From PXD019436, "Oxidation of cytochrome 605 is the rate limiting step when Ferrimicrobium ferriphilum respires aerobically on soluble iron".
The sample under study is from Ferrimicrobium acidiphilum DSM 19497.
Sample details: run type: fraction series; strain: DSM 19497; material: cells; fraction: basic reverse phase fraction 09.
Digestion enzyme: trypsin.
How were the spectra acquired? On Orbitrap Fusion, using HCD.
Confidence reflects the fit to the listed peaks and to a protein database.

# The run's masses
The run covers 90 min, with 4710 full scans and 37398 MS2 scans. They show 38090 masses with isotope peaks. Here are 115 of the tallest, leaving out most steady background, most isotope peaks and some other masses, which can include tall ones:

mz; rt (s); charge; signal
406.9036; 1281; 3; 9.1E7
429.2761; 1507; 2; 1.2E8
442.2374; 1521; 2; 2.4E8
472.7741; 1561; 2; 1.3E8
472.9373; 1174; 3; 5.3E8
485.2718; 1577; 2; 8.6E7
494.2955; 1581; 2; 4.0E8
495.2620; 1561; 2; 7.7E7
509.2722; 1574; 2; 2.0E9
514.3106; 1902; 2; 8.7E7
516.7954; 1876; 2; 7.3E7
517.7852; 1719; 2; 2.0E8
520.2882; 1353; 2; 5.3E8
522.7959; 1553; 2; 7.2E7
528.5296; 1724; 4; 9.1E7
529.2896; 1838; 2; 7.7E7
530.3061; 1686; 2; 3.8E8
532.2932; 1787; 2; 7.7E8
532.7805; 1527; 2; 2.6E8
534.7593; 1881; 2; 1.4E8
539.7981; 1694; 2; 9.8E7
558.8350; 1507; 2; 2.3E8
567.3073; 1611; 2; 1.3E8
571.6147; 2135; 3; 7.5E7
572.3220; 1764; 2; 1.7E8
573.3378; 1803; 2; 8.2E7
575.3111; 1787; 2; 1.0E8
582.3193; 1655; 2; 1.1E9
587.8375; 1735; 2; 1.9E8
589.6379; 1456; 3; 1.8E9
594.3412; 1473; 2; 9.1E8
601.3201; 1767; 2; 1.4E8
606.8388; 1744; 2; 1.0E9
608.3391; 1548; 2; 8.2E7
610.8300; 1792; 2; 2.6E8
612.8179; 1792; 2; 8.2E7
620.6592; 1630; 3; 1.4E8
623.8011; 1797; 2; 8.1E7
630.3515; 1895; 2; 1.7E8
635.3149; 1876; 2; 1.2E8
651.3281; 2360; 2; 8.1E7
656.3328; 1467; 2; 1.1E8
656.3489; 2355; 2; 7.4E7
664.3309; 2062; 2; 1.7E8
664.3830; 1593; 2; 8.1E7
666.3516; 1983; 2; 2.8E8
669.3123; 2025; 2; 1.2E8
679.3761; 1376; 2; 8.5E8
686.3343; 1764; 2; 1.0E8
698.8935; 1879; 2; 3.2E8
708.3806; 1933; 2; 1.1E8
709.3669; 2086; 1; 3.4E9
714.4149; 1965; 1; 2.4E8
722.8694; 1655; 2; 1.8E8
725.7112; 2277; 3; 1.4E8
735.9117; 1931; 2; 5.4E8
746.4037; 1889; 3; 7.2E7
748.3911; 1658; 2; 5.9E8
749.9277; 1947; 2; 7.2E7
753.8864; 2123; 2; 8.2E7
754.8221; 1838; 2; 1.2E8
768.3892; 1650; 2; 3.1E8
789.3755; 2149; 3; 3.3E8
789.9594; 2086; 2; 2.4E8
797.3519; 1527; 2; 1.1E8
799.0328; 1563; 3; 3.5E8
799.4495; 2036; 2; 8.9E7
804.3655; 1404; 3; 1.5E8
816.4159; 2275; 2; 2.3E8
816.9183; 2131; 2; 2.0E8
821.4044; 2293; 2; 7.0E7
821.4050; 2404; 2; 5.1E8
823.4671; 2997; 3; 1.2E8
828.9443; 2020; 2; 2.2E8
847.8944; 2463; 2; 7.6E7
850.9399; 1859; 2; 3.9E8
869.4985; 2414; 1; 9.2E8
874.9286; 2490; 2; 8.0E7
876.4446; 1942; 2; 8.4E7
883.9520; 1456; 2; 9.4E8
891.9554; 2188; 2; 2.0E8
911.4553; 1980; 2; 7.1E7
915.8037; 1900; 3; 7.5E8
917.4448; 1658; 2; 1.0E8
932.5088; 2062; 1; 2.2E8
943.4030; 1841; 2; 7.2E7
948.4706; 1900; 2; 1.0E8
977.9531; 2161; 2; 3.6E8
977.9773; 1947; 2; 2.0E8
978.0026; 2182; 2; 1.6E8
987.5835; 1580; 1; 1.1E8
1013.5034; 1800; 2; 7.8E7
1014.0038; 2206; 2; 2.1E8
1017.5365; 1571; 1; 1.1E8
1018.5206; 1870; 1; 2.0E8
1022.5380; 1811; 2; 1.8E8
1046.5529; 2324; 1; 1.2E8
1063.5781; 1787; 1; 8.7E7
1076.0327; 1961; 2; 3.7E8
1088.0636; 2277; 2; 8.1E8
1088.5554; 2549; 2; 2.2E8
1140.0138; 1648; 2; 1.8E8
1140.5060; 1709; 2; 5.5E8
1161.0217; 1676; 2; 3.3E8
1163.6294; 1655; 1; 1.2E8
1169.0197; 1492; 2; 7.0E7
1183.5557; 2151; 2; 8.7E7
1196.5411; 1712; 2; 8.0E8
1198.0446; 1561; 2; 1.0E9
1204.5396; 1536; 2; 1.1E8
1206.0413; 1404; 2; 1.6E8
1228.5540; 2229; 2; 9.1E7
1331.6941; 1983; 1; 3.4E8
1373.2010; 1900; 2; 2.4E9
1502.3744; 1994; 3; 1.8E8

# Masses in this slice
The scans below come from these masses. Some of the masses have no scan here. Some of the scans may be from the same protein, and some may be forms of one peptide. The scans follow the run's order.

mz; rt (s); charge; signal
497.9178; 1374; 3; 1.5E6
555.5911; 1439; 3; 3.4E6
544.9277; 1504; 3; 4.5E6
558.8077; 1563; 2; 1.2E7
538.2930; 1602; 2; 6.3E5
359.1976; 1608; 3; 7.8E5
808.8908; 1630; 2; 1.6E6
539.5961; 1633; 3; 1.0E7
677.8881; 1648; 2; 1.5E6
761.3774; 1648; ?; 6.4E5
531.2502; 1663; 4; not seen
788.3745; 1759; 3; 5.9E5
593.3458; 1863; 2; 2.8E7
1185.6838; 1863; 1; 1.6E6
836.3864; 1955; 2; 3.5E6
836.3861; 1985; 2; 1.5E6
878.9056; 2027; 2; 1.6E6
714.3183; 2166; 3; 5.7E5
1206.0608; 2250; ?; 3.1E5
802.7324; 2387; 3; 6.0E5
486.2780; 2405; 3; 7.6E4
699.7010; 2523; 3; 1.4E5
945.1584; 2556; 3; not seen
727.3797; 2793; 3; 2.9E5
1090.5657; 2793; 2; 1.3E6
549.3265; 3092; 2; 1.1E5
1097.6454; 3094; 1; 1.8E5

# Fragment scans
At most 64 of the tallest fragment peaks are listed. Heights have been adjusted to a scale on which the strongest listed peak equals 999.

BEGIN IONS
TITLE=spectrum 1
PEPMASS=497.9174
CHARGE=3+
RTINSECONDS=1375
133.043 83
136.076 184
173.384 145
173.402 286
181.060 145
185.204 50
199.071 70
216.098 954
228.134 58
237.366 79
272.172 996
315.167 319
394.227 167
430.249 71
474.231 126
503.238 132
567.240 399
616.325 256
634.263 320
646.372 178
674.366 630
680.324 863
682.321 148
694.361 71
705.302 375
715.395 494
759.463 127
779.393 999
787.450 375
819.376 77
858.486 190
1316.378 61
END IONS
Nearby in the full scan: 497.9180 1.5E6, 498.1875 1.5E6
Peptide: LRPGSYLAC[+57.0215]SDPR 90%
Protein: Phosphoenolpyruvate carboxykinase [GTP] (pckG, A0A0D8FW99)
Annotated peaks:
133.043  immonium C(cam)
136.076  immonium Y
272.172  y_2
394.227  b_7²⁺
474.231  y_4
634.263  y_5
646.372  a_6
674.366  b_6
705.302  y_6
787.450  b_7
858.486  b_8

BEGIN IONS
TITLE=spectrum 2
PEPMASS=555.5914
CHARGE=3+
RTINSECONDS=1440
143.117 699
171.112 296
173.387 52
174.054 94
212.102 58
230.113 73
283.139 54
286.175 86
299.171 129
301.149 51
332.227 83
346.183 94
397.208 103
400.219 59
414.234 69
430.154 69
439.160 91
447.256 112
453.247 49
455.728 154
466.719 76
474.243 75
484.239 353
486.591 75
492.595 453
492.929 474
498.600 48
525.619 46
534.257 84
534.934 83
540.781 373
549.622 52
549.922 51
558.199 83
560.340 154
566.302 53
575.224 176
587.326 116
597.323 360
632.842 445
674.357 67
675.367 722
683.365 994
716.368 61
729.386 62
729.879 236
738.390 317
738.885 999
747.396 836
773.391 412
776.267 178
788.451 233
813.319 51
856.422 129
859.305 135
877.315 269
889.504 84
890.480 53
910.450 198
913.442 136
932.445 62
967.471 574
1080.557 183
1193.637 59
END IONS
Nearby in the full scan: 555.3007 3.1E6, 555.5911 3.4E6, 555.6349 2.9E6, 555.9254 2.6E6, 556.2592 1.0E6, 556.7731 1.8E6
Peptide: HM[+15.9949]GTDW[+31.9898]TIDIDGKK 85%; or something unlisted 15%
Protein: Chaperone protein DnaK (dnaK, A0A0D8FY77)
Annotated peaks:
332.227  y_3
430.154  b_7-H2O²⁺
439.160  b_7²⁺
447.256  y_4
534.257  precursor-CH4SO³⁺
558.199  b_5
560.340  y_5
675.367  y_6
776.267  b_6
788.451  y_7
813.319  b_7-CH4SO
859.305  b_7-H2O
877.315  b_7
889.504  y_8

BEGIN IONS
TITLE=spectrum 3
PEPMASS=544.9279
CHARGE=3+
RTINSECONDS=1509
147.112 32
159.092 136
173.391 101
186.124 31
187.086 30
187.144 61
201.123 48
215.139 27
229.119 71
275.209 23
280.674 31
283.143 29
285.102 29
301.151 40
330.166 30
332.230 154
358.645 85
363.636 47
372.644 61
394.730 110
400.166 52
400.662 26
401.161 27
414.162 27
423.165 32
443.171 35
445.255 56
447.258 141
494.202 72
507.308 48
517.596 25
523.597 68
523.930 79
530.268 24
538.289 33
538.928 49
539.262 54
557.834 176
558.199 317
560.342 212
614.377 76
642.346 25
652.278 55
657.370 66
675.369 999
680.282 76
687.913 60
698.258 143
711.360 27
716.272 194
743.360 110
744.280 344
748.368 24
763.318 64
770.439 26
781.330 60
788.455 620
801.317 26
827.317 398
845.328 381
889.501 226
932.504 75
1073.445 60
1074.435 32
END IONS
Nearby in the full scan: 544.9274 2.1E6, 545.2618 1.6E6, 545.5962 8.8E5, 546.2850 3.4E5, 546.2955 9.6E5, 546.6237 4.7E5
Relative to scan 2, this peptide measures about 31.99 Da lighter. The peaks in common include that scan's b_5, y_3, y_4, y_5, y_6, y_7 and y_8. Moved by the same mass, divided by the ion's charge: scan 2's b_6 to 744.280, b_7 to 845.328, b_7²⁺ to 423.165.
Peptide: HM[+15.9949]GTDWTIDIDGKK 99%
Protein: Chaperone protein DnaK (dnaK, A0A0D8FY77)
Annotated peaks:
147.112  y_1
159.092  immonium W
186.124  internal GK
187.144  internal TI-CO
201.123  internal ID-CO
215.139  internal TI
229.119  internal ID
275.209  y_2
280.674  y_5²⁺
285.102  b_2
301.151  internal DGK
330.166  internal TID
332.230  y_3
363.636  b_6-H2O²⁺
372.644  b_6²⁺
394.730  y_7²⁺
414.162  b_7-H2O²⁺
423.165  b_7²⁺
443.171  b_4
445.255  y_8²⁺
447.258  y_4
494.202  b_5-CH4SO
523.597  precursor-CH4SO³⁺
523.930  precursor-CH4SO³⁺+i
538.289  y_9²⁺
538.928  precursor-H2O³⁺
539.262  precursor-H2O³⁺+i
558.199  b_5
560.342  y_5
675.369  y_6
680.282  b_6-CH4SO
744.280  b_6
748.368  y_13²⁺
770.439  y_7-H2O
781.330  b_7-CH4SO
788.455  y_7
827.317  b_7-H2O
845.328  b_7
889.501  y_8
1073.445  b_9

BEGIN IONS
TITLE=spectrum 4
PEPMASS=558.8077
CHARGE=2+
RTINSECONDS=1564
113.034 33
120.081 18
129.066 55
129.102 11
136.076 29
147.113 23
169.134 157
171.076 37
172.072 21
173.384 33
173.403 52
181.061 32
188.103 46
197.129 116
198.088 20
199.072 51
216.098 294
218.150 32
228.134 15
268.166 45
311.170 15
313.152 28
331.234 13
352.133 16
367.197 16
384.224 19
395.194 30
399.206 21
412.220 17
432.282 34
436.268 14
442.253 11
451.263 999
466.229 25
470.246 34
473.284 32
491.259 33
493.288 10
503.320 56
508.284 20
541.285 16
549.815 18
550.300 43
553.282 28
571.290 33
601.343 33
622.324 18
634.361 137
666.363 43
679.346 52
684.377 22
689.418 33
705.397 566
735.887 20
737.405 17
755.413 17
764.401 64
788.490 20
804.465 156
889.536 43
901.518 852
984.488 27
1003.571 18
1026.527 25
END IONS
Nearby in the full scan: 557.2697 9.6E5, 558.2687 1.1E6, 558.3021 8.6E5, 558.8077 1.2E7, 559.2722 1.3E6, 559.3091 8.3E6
Peptide: TNPVAMATIAK 99%
Protein: Phosphoenolpyruvate carboxykinase [GTP] (pckG, A0A0D8FW99)
Annotated peaks:
129.102  y_1-H2O
147.113  y_1
169.134  internal PV-CO
188.103  a_2
197.129  internal PV
198.088  b_2-H2O
199.072  b_2-NH3
216.098  b_2
218.150  y_2
268.166  internal PVA
311.170  internal NPV
313.152  b_3
331.234  y_3
384.224  a_4
395.194  b_4-NH3
399.206  internal PVAM
412.220  b_4
432.282  y_4
442.253  y_9-H2O²⁺
451.263  y_9²⁺
466.229  b_5-NH3
470.246  internal PVAMA
503.320  y_5
508.284  y_10²⁺
550.300  precursor-NH3²⁺
571.290  internal PVAMAT
634.361  y_6
705.397  y_7
804.465  y_8
901.518  y_9
Further peaks fit a co-eluting peptide: MGYYQGLGAR/2 at m/z 558.27, with b_3 352.133, y_5 473.284, y_6 601.343, y_7 764.401, y_9 984.488

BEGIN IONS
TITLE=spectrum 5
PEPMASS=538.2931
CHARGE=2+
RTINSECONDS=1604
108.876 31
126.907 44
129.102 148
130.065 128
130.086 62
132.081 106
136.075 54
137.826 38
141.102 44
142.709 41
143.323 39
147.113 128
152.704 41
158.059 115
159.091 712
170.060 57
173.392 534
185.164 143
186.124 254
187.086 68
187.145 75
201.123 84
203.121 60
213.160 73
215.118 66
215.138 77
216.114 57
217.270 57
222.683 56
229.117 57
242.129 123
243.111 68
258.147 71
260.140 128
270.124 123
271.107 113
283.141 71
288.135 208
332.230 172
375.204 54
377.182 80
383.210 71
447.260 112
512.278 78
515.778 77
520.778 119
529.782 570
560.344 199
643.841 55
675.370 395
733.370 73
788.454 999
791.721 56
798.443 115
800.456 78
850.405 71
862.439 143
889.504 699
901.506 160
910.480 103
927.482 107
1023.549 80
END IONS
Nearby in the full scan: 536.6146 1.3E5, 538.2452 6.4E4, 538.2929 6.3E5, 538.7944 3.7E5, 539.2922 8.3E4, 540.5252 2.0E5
Against scan 3, this peptide measures about 557.19 Da lighter. Recurring here: scan 3's y_1, y_3, y_4, y_5, y_6, y_7 and y_8. Moved by the same mass: that scan's b_7 to 288.135 (b_2 here).
Peptide: WTIDIDGKK 99%
Protein: Chaperone protein DnaK (dnaK, A0A0D8FY77)
Annotated peaks:
129.102  y_1-H2O
130.086  y_1-NH3
147.113  y_1
159.091  immonium W
186.124  internal GK
187.145  internal TI-CO
201.123  internal ID-CO
215.138  internal TI
229.117  internal ID
260.140  a_2
270.124  b_2-H2O
288.135  b_2
332.230  y_3
383.210  b_3-H2O
447.260  y_4
529.782  precursor-NH3²⁺
560.344  y_5
675.370  y_6
788.454  y_7
889.504  y_8

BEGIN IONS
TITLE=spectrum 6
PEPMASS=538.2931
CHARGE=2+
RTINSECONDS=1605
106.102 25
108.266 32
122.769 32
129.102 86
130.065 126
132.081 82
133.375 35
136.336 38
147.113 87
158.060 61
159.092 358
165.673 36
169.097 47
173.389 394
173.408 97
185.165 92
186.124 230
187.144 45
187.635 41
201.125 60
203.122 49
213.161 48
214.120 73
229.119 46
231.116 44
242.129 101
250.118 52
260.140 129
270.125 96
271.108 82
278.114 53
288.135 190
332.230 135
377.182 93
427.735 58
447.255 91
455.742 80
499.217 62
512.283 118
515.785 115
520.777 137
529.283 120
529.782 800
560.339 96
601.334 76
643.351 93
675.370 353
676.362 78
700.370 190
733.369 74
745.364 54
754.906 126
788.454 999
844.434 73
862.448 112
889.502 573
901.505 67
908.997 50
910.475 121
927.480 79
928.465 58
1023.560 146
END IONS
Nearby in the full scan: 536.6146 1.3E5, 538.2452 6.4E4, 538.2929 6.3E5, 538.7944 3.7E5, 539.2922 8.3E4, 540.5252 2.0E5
The same precursor as scan 5 and at about the same time. The peaks in common include that scan's b_2, y_1, y_3, y_4, y_5, y_6, y_7 and y_8.
Peptide: WTIDIDGKK 99%
Protein: Chaperone protein DnaK (dnaK, A0A0D8FY77)
Annotated peaks:
129.102  y_1-H2O
147.113  y_1
159.092  immonium W
186.124  internal GK
201.125  internal ID-CO
229.119  internal ID
260.140  a_2
270.125  b_2-H2O
288.135  b_2
332.230  y_3
447.255  y_4
529.283  precursor-H2O²⁺
529.782  precursor-NH3²⁺
560.339  y_5
675.370  y_6
788.454  y_7
889.502  y_8

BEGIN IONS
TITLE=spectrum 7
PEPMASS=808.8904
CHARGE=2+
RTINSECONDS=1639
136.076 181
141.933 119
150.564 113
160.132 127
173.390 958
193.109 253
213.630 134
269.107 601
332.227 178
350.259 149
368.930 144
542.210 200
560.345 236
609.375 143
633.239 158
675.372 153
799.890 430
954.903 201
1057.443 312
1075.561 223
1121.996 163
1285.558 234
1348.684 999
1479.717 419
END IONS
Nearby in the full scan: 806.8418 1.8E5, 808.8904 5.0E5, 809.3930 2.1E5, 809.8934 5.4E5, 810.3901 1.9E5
Compared with scan 3, this peptide measures about 16.00 Da lighter. Shared peaks include that scan's y_3, y_5 and y_6. Shifted by that mass: scan 3's b_2 to 269.107, b_5 to 542.210, b_9 to 1057.443.
Peptide: HMGTDWTIDIDGKK 90%
Protein: Chaperone protein DnaK (dnaK, A0A0D8FY77)
Annotated peaks:
269.107  b_2
332.227  y_3
542.210  b_5
560.345  y_5
675.372  y_6
799.890  precursor-H2O²⁺
1057.443  b_9
1075.561  y_9
1285.558  b_11
1348.684  y_12
1479.717  y_13

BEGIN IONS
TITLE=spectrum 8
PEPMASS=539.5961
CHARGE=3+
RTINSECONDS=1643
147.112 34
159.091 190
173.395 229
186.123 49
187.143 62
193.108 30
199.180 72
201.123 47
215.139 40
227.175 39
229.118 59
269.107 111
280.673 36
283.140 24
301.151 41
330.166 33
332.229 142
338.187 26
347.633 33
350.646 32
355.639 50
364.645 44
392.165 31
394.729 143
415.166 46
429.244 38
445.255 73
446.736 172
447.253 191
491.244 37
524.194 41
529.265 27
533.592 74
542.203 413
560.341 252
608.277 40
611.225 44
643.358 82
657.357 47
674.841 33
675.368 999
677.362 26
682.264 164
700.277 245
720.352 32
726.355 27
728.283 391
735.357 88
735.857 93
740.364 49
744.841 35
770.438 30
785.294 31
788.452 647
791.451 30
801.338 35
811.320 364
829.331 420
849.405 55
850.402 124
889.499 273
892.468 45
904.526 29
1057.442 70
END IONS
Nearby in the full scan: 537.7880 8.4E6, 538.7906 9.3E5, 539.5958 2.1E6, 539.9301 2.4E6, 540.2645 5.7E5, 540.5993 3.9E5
Same neutral mass as scan 7, in a different charge state and at about the same time. The peaks in common include that scan's b_2, b_5, b_9, y_3, y_5 and y_6.
Peptide: HMGTDWTIDIDGKK 99%
Protein: Chaperone protein DnaK (dnaK, A0A0D8FY77)
Annotated peaks:
147.112  y_1
159.091  immonium W
186.123  internal GK
187.143  internal TI-CO
201.123  internal ID-CO
215.139  internal TI
229.118  internal ID
269.107  b_2
280.673  y_5²⁺
301.151  internal DGK
330.166  internal TID
332.229  y_3
338.187  y_6²⁺
355.639  b_6-H2O²⁺
364.645  b_6²⁺
394.729  y_7²⁺
415.166  b_7²⁺
429.244  y_4-H2O
445.255  y_8²⁺
447.253  y_4
524.194  b_5-H2O
533.592  precursor-H2O³⁺
542.203  b_5
560.341  y_5
657.357  y_6-H2O
674.841  y_12²⁺
675.368  y_6
728.283  b_6
740.364  y_13²⁺
770.438  y_7-H2O
788.452  y_7
801.338  a_7
811.320  b_7-H2O
829.331  b_7
889.499  y_8
1057.442  b_9

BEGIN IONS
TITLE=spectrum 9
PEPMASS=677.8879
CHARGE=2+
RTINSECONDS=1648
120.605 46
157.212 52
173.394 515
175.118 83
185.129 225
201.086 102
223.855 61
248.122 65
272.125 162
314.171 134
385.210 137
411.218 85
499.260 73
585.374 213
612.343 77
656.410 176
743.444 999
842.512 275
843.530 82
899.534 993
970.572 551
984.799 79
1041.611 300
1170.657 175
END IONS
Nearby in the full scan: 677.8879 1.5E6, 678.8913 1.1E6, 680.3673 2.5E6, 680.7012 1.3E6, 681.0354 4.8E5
Peptide: IAEAAGVSAPTIVR 99%
Protein: HTH-type transcriptional regulator RpiR (rpiR, A0A0D8FVC1)
Annotated peaks:
175.118  y_1
185.129  b_2
201.086  internal AE
272.125  internal AEA
314.171  b_3
385.210  b_4
585.374  y_5
612.343  b_7
656.410  y_6
743.444  y_7
842.512  y_8
899.534  y_9
970.572  y_10
1041.611  y_11
1170.657  y_12

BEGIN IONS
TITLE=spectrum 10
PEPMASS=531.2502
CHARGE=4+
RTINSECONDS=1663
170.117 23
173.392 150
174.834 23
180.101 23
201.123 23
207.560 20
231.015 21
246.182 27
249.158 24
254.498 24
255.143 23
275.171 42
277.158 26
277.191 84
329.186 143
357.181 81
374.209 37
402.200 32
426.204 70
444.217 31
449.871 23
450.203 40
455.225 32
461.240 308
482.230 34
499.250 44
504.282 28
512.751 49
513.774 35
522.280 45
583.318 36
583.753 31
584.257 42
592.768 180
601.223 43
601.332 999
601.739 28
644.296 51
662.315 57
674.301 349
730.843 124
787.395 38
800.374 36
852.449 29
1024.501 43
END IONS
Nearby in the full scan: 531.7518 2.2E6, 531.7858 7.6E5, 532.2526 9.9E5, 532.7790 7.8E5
Peptide: QAELGYLYC[+57.0215]GDHGAGHFVK 90%
Protein: 6-phosphogluconate dehydrogenase, NADP(+)-dependent, decarboxylating (gndA, A0A0D8FRN7)
Annotated peaks:
246.182  y_2
449.871  y_12³⁺
482.230  b_5-NH3
499.250  b_5
512.751  y_10²⁺
584.257  y_11-NH3²⁺
592.768  y_11²⁺
662.315  b_6
674.301  y_12²⁺
730.843  y_13²⁺
852.449  y_8
1024.501  y_10

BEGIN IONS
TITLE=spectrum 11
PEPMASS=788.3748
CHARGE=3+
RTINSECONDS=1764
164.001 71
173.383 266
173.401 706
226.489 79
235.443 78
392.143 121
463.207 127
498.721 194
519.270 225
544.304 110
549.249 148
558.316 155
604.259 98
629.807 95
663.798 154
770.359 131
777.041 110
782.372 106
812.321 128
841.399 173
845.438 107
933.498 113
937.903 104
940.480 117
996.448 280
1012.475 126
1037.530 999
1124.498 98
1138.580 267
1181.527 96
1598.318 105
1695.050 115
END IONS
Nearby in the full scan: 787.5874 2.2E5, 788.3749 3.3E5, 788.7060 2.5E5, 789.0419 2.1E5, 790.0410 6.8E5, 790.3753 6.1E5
Peptide: HHYGMADLATQTPVSDSTIYR 90%
Protein: Esterase EstB (estB, A0A0D8FW47)
Annotated peaks:
463.207  b_8²⁺
498.721  b_9²⁺
519.270  y_9²⁺
549.249  b_10²⁺
663.798  b_12²⁺
782.372  precursor-H2O³⁺
812.321  b_7
841.399  y_7
940.480  y_8
996.448  b_9
1037.530  y_9
1138.580  y_10

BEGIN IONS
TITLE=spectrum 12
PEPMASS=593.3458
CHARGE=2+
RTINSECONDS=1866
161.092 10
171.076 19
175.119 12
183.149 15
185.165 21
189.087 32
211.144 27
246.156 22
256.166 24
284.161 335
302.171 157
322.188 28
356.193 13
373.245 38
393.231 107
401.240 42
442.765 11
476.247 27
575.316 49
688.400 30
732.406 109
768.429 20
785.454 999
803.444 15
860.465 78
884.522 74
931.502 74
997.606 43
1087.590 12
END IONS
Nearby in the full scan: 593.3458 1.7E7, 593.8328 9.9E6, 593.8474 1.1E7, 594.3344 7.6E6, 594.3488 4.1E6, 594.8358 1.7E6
Peptide: STLVPLVTEAR 99%
Protein: Phosphoenolpyruvate carboxykinase [GTP] (pckG, A0A0D8FW99)
Annotated peaks:
161.092  a_2
171.076  b_2-H2O
175.119  y_1
183.149  internal PL-CO
189.087  b_2
211.144  internal PL
246.156  y_2
284.161  b_3-H2O
302.171  b_3
373.245  a_4
393.231  y_7²⁺
401.240  b_4
442.765  y_8²⁺
476.247  y_4
575.316  y_5
688.400  y_6
768.429  y_7-NH3
785.454  y_7
884.522  y_8
997.606  y_9
Further peaks fit a co-eluting peptide: VGVAGAPVVDFR/2 at m/z 593.83, with b_3 256.166, y_2 322.188, y_6 732.406, y_7 803.444, y_8 860.465, y_9 931.502, y_11 1087.590

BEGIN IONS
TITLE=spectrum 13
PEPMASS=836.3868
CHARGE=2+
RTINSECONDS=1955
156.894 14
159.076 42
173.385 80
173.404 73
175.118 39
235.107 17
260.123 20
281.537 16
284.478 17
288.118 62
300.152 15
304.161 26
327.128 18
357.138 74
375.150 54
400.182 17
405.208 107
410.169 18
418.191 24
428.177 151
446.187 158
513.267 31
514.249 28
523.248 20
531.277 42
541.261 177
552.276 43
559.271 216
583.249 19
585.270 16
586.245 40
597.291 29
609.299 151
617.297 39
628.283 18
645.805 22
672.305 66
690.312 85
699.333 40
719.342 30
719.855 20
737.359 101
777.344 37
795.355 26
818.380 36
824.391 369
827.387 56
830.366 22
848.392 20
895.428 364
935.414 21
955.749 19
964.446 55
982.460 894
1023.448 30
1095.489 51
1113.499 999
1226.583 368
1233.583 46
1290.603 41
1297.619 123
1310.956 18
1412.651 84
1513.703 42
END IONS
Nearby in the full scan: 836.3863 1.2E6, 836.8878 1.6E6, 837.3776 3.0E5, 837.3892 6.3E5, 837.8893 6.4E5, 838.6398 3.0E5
Peptide: SATDALMSASQGFTQ[+0.9840]R 99%
Protein: Chaperone protein DnaK (dnaK, A0A0D8FY77)
Annotated peaks:
159.076  b_2
175.118  y_1
260.123  b_3
288.118  internal ATD
304.161  y_2
357.138  b_4-H2O
375.150  b_4
405.208  y_3
418.191  a_5
428.177  b_5-H2O
446.187  b_5
531.277  a_6
541.261  b_6-H2O
552.276  y_4
559.271  b_6
609.299  y_5
672.305  b_7-H2O
690.312  b_7
719.342  y_6-H2O
737.359  y_6
777.344  b_8
824.391  y_7
827.387  precursor-H2O²⁺
830.366  b_9-H2O
895.428  y_8
935.414  b_10
964.446  y_9-H2O
982.460  y_9
1095.489  y_10-H2O
1113.499  y_10
1226.583  y_11
1297.619  y_12
1412.651  y_13
1513.703  y_14

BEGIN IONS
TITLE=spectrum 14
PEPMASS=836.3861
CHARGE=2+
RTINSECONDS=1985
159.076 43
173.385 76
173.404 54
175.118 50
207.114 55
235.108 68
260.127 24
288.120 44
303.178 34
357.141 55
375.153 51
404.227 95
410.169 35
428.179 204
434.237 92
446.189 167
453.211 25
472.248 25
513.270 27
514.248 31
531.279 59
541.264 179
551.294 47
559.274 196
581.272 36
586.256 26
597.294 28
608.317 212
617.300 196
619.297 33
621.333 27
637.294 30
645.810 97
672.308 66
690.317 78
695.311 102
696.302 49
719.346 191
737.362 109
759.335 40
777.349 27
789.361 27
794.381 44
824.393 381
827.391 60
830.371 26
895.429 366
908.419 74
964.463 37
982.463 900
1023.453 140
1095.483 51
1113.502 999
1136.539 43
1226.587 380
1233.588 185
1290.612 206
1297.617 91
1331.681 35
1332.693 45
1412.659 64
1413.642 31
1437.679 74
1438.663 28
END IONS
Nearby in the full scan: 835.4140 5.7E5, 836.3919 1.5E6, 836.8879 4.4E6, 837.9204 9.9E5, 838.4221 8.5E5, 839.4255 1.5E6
The same precursor as scan 13. A modification may sit on another residue here, which would move the fragments between the two sites. The peaks in common include scan 13's y_6, y_7, y_8, y_9, y_10, y_11, y_12 and y_13.
Peptide: SATDALMSASQ[+0.9840]GFTQR 99%
Protein: Chaperone protein DnaK (dnaK, A0A0D8FY77)
Annotated peaks:
159.076  b_2
175.118  y_1
260.127  b_3
288.120  internal ATD
303.178  y_2
357.141  b_4-H2O
375.153  b_4
404.227  y_3
428.179  b_5-H2O
446.189  b_5
531.279  a_6
541.264  b_6-H2O
551.294  y_4
559.274  b_6
608.317  y_5
672.308  b_7-H2O
690.317  b_7
719.346  y_6-H2O
737.362  y_6
759.335  b_8-H2O
777.349  b_8
824.393  y_7
827.391  precursor-H2O²⁺
830.371  b_9-H2O
895.429  y_8
964.463  y_9-H2O
982.463  y_9
1095.483  y_10-H2O
1113.502  y_10
1226.587  y_11
1297.617  y_12
1412.659  y_13

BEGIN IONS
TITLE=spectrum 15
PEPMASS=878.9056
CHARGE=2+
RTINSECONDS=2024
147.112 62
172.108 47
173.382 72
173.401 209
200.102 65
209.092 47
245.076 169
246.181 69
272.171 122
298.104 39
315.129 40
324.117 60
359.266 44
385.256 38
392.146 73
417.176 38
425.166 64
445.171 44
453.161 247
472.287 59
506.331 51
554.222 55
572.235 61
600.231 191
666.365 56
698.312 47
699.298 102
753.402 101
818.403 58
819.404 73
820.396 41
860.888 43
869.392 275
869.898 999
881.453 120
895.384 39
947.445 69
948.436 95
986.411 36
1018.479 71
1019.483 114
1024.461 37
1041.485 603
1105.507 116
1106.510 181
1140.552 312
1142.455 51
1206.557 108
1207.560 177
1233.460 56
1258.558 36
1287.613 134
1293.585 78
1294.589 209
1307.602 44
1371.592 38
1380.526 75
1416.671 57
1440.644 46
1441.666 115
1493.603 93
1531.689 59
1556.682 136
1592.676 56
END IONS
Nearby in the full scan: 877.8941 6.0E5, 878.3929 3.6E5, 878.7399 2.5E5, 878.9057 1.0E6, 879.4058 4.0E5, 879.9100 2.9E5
Peptide: QPDEFVC[+57.0215]QSC[+57.0215]FLVK 99%
Protein: DUF4193 family protein (FEAC_02500, A0A0D8FX87)
Annotated peaks:
147.112  y_1
209.092  b_2-NH3
245.076  internal DE
246.181  y_2
324.117  b_3-NH3
359.266  y_3
392.146  internal DEF
453.161  b_4-NH3
506.331  y_4
600.231  b_5-NH3
666.365  y_5
698.312  b_6-H2O
699.298  b_6-NH3
753.402  y_6
869.898  precursor-H2O²⁺
881.453  y_7
986.411  b_8-H2O
1024.461  y_8-NH3
1041.485  y_8
1140.552  y_9
1233.460  b_10-H2O
1287.613  y_10
1380.526  b_11-H2O
1416.671  y_11
1493.603  b_12-H2O
1531.689  y_12
1592.676  b_13-H2O
Further peaks fit a co-eluting peptide: QADFSTSAEC[+57.0215]WSLPR/2 at m/z 877.89, with b_2 200.102, y_2 272.171, b_3 315.129, y_3 385.256, y_4 472.287, y_7 947.445, y_8 1018.479, y_9 1105.507, y_10 1206.557, y_11 1293.585

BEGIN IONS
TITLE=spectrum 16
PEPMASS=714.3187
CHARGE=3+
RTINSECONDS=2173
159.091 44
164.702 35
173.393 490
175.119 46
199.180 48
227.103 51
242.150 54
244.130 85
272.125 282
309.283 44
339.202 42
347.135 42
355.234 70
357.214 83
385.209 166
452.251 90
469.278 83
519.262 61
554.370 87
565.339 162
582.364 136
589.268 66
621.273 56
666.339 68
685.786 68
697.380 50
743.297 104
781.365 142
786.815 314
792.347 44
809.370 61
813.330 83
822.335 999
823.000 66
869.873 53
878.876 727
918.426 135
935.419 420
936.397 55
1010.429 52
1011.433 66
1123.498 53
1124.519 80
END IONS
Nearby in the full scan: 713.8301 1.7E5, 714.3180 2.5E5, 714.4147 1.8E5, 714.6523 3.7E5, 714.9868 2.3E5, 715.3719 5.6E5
Peptide: N[+0.9840]GVIIASDEC[+57.0215]YHDFGWTR 90%
Protein: LL-diaminopimelate aminotransferase (dapL, A0A0D8FVU1)
Annotated peaks:
159.091  immonium W
175.119  y_1
244.130  a_3
272.125  b_3
357.214  a_4
385.209  b_4
666.339  y_5
685.786  y_10²⁺
743.297  y_11²⁺
781.365  y_6
786.815  y_12²⁺
813.330  y_13-H2O²⁺
822.335  y_13²⁺
869.873  y_14-H2O²⁺
878.876  y_14²⁺
918.426  y_7
935.419  y_15²⁺

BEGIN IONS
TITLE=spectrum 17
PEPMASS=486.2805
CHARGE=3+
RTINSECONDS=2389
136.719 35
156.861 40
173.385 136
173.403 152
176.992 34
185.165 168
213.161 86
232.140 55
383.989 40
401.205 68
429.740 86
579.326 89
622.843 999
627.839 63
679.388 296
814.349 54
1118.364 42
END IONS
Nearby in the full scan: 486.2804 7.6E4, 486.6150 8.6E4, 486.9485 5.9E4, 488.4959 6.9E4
Peptide: VLSWIIDRLEGR 90%
Protein: Phosphoenolpyruvate carboxykinase [GTP] (pckG, A0A0D8FW99)
Annotated peaks:
185.165  a_2
213.161  b_2
232.140  y_2
429.740  y_7²⁺
579.326  y_9²⁺
622.843  y_10²⁺
679.388  y_11²⁺

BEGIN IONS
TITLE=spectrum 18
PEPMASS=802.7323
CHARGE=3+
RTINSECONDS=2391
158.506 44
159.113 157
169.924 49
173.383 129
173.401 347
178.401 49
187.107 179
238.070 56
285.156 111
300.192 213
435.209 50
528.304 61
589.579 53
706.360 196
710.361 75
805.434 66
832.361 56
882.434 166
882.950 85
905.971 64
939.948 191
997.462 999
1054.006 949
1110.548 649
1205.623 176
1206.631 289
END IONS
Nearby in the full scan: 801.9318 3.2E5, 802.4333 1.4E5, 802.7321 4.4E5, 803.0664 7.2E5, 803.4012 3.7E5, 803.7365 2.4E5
Peptide: SVILDDSQETRDQ[+0.9840]LVSALMER 65%; or SVILDDSQ[+0.9840]ETRDQLVSALMER 20%; or something unlisted 15%
The doubt is over which residue is modified.
Protein: Phosphoenolpyruvate carboxykinase [GTP] (pckG, A0A0D8FW99)
Annotated peaks, taking the likeliest candidate:
159.113  a_2
187.107  b_2
300.192  b_3
435.209  y_3
528.304  b_5
706.360  y_6
710.361  y_12²⁺
805.434  y_7
882.434  y_15²⁺
939.948  y_16²⁺
997.462  y_17²⁺
1054.006  y_18²⁺
1110.548  y_19²⁺

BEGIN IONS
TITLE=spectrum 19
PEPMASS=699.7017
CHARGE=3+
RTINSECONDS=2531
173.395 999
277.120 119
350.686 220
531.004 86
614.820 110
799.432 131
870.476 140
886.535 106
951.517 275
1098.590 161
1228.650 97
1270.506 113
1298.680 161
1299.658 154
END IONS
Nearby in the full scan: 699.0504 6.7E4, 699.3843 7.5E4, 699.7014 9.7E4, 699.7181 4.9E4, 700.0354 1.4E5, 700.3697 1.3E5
Peptide: VPLLAN[+0.9840]GGLDFEAVPEEVAR 75%; or something unlisted 25%
Protein: LL-diaminopimelate aminotransferase (dapL, A0A0D8FVU1), if the peptide is right
Annotated peaks:
350.686  y_6²⁺
799.432  y_7
870.476  y_8
951.517  b_10
1098.590  b_11
1298.680  b_13

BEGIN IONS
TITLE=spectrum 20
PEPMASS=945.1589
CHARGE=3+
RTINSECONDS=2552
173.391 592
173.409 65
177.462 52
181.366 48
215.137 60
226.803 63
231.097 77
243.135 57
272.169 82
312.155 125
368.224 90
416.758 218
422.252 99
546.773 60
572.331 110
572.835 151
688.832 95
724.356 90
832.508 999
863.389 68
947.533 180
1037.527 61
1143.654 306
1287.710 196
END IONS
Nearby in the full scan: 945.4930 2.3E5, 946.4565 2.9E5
Peptide: EIAYESGLEVVDAAVGSPVDPPPAVVPR 90%
Protein: LL-diaminopimelate aminotransferase (dapL, A0A0D8FVU1)
Annotated peaks:
215.137  a_2
243.135  b_2
272.169  y_2
312.155  internal PVD
416.758  y_8²⁺
572.331  y_11²⁺
572.835  y_11²⁺+i
832.508  y_8
947.533  y_9
1143.654  y_11
1287.710  y_13

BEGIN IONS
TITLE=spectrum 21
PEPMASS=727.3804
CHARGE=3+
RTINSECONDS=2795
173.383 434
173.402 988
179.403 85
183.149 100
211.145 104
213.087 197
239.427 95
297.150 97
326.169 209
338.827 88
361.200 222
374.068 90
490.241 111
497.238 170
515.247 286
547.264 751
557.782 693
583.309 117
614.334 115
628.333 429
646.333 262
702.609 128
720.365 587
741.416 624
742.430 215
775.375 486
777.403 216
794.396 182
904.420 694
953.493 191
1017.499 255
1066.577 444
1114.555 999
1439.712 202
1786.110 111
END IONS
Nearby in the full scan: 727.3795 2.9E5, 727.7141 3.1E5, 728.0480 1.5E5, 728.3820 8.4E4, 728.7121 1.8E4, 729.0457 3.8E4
Peptide: SGVDGVIIPDLPIEEVGEWR 99%
Protein: Tryptophan synthase alpha chain (trpA, A0A0D8FRM7)
Annotated peaks:
183.149  internal IP-CO
211.145  internal IP
213.087  internal PD
326.169  internal IPD
361.200  y_2
490.241  y_3
497.238  b_6-H2O
515.247  b_6
547.264  y_4
557.782  y_9²⁺
628.333  b_7
646.333  y_5
720.365  y_12²⁺
741.416  b_8
775.375  y_6
904.420  y_7
953.493  b_10
1017.499  y_8
1066.577  b_11
1114.555  y_9
1439.712  y_12

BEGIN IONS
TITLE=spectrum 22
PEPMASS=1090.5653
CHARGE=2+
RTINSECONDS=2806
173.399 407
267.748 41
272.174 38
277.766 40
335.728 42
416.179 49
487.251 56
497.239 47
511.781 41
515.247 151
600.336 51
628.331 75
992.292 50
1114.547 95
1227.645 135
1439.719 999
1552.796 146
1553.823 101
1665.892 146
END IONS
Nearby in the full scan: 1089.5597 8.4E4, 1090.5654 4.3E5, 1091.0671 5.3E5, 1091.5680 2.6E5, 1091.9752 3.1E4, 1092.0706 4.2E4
Same neutral mass as scan 21, in a different charge state and at about the same time. The peaks in common include scan 21's b_6, b_7, y_9 and y_12.
Peptide: SGVDGVIIPDLPIEEVGEWR 90%
Protein: Tryptophan synthase alpha chain (trpA, A0A0D8FRM7)
Annotated peaks:
416.179  b_5
487.251  a_6
497.239  b_6-H2O
515.247  b_6
600.336  a_7
628.331  b_7
1114.547  y_9
1227.645  y_10
1439.719  y_12
1552.796  y_13
1665.892  y_14

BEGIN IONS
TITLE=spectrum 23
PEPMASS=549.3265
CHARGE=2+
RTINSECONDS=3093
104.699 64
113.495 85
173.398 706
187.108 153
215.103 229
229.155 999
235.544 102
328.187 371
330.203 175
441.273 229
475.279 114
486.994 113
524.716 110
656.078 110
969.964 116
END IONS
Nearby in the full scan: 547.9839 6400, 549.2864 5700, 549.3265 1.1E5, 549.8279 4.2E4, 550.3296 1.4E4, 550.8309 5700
Peptide: DVLLLDVTPL 99%
Protein: Chaperone protein DnaK (dnaK, A0A0D8FY77)
Annotated peaks:
187.108  a_2
215.103  b_2
229.155  y_2
328.187  b_3
330.203  y_3
441.273  b_4

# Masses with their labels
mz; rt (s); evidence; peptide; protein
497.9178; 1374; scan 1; LRPGSYLAC[+57.0215]SDPR; pckG
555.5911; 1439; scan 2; HM[+15.9949]GTDW[+31.9898]TIDIDGKK; dnaK
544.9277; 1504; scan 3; HM[+15.9949]GTDWTIDIDGKK; dnaK
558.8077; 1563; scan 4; TNPVAMATIAK; pckG
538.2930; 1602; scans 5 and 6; WTIDIDGKK; dnaK
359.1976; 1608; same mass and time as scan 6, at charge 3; WTIDIDGKK; dnaK
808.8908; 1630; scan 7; HMGTDWTIDIDGKK; dnaK
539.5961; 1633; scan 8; HMGTDWTIDIDGKK; dnaK
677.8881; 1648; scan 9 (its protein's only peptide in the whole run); IAEAAGVSAPTIVR; rpiR (rests on one peptide)
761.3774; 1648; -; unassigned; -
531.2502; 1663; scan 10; QAELGYLYC[+57.0215]GDHGAGHFVK; gndA
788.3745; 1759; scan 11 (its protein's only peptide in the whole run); HHYGMADLATQTPVSDSTIYR; estB (rests on one peptide)
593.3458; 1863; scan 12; STLVPLVTEAR; pckG
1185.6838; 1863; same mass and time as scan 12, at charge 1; STLVPLVTEAR; pckG
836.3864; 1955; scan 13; SATDALMSASQGFTQ[+0.9840]R; dnaK
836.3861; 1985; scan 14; SATDALMSASQ[+0.9840]GFTQR; dnaK
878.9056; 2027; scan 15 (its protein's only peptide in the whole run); QPDEFVC[+57.0215]QSC[+57.0215]FLVK; DUF4193 family protein (A0A0D8FX87) (rests on one peptide)
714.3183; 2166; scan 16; N[+0.9840]GVIIASDEC[+57.0215]YHDFGWTR; dapL
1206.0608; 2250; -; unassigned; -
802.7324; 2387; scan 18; SVILDDSQETRDQ[+0.9840]LVSALMER (site uncertain); pckG
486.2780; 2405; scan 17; VLSWIIDRLEGR; pckG
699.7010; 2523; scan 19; VPLLAN[+0.9840]GGLDFEAVPEEVAR (uncertain); dapL, if the peptide is right
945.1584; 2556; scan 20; EIAYESGLEVVDAAVGSPVDPPPAVVPR; dapL
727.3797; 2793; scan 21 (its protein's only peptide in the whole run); SGVDGVIIPDLPIEEVGEWR; trpA (rests on one peptide)
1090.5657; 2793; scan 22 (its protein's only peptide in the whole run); SGVDGVIIPDLPIEEVGEWR; trpA (rests on one peptide)
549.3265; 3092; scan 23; DVLLLDVTPL; dnaK
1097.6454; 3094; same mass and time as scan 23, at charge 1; DVLLLDVTPL; dnaK

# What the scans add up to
- Scans 1, 4, 12, 17 and 18: 5 peptides of Phosphoenolpyruvate carboxykinase [GTP] (pckG, A0A0D8FW99). These scans cover residues 24-44, 54-66, 317-327, 405-415 and 503-514 of its 591 residues.
- Scans 2, 3, 5, 6, 7, 8, 13, 14 and 23: 4 peptides of Chaperone protein DnaK (dnaK, A0A0D8FY77). These scans cover residues 72-85, 360-369 and 558-573 of its 618 residues.
- Scans 16 and 20: 2 peptides of LL-diaminopimelate aminotransferase (dapL, A0A0D8FVU1). These scans cover residues 17-44 and 185-202 of its 367 residues. Scan 19 may belong here too.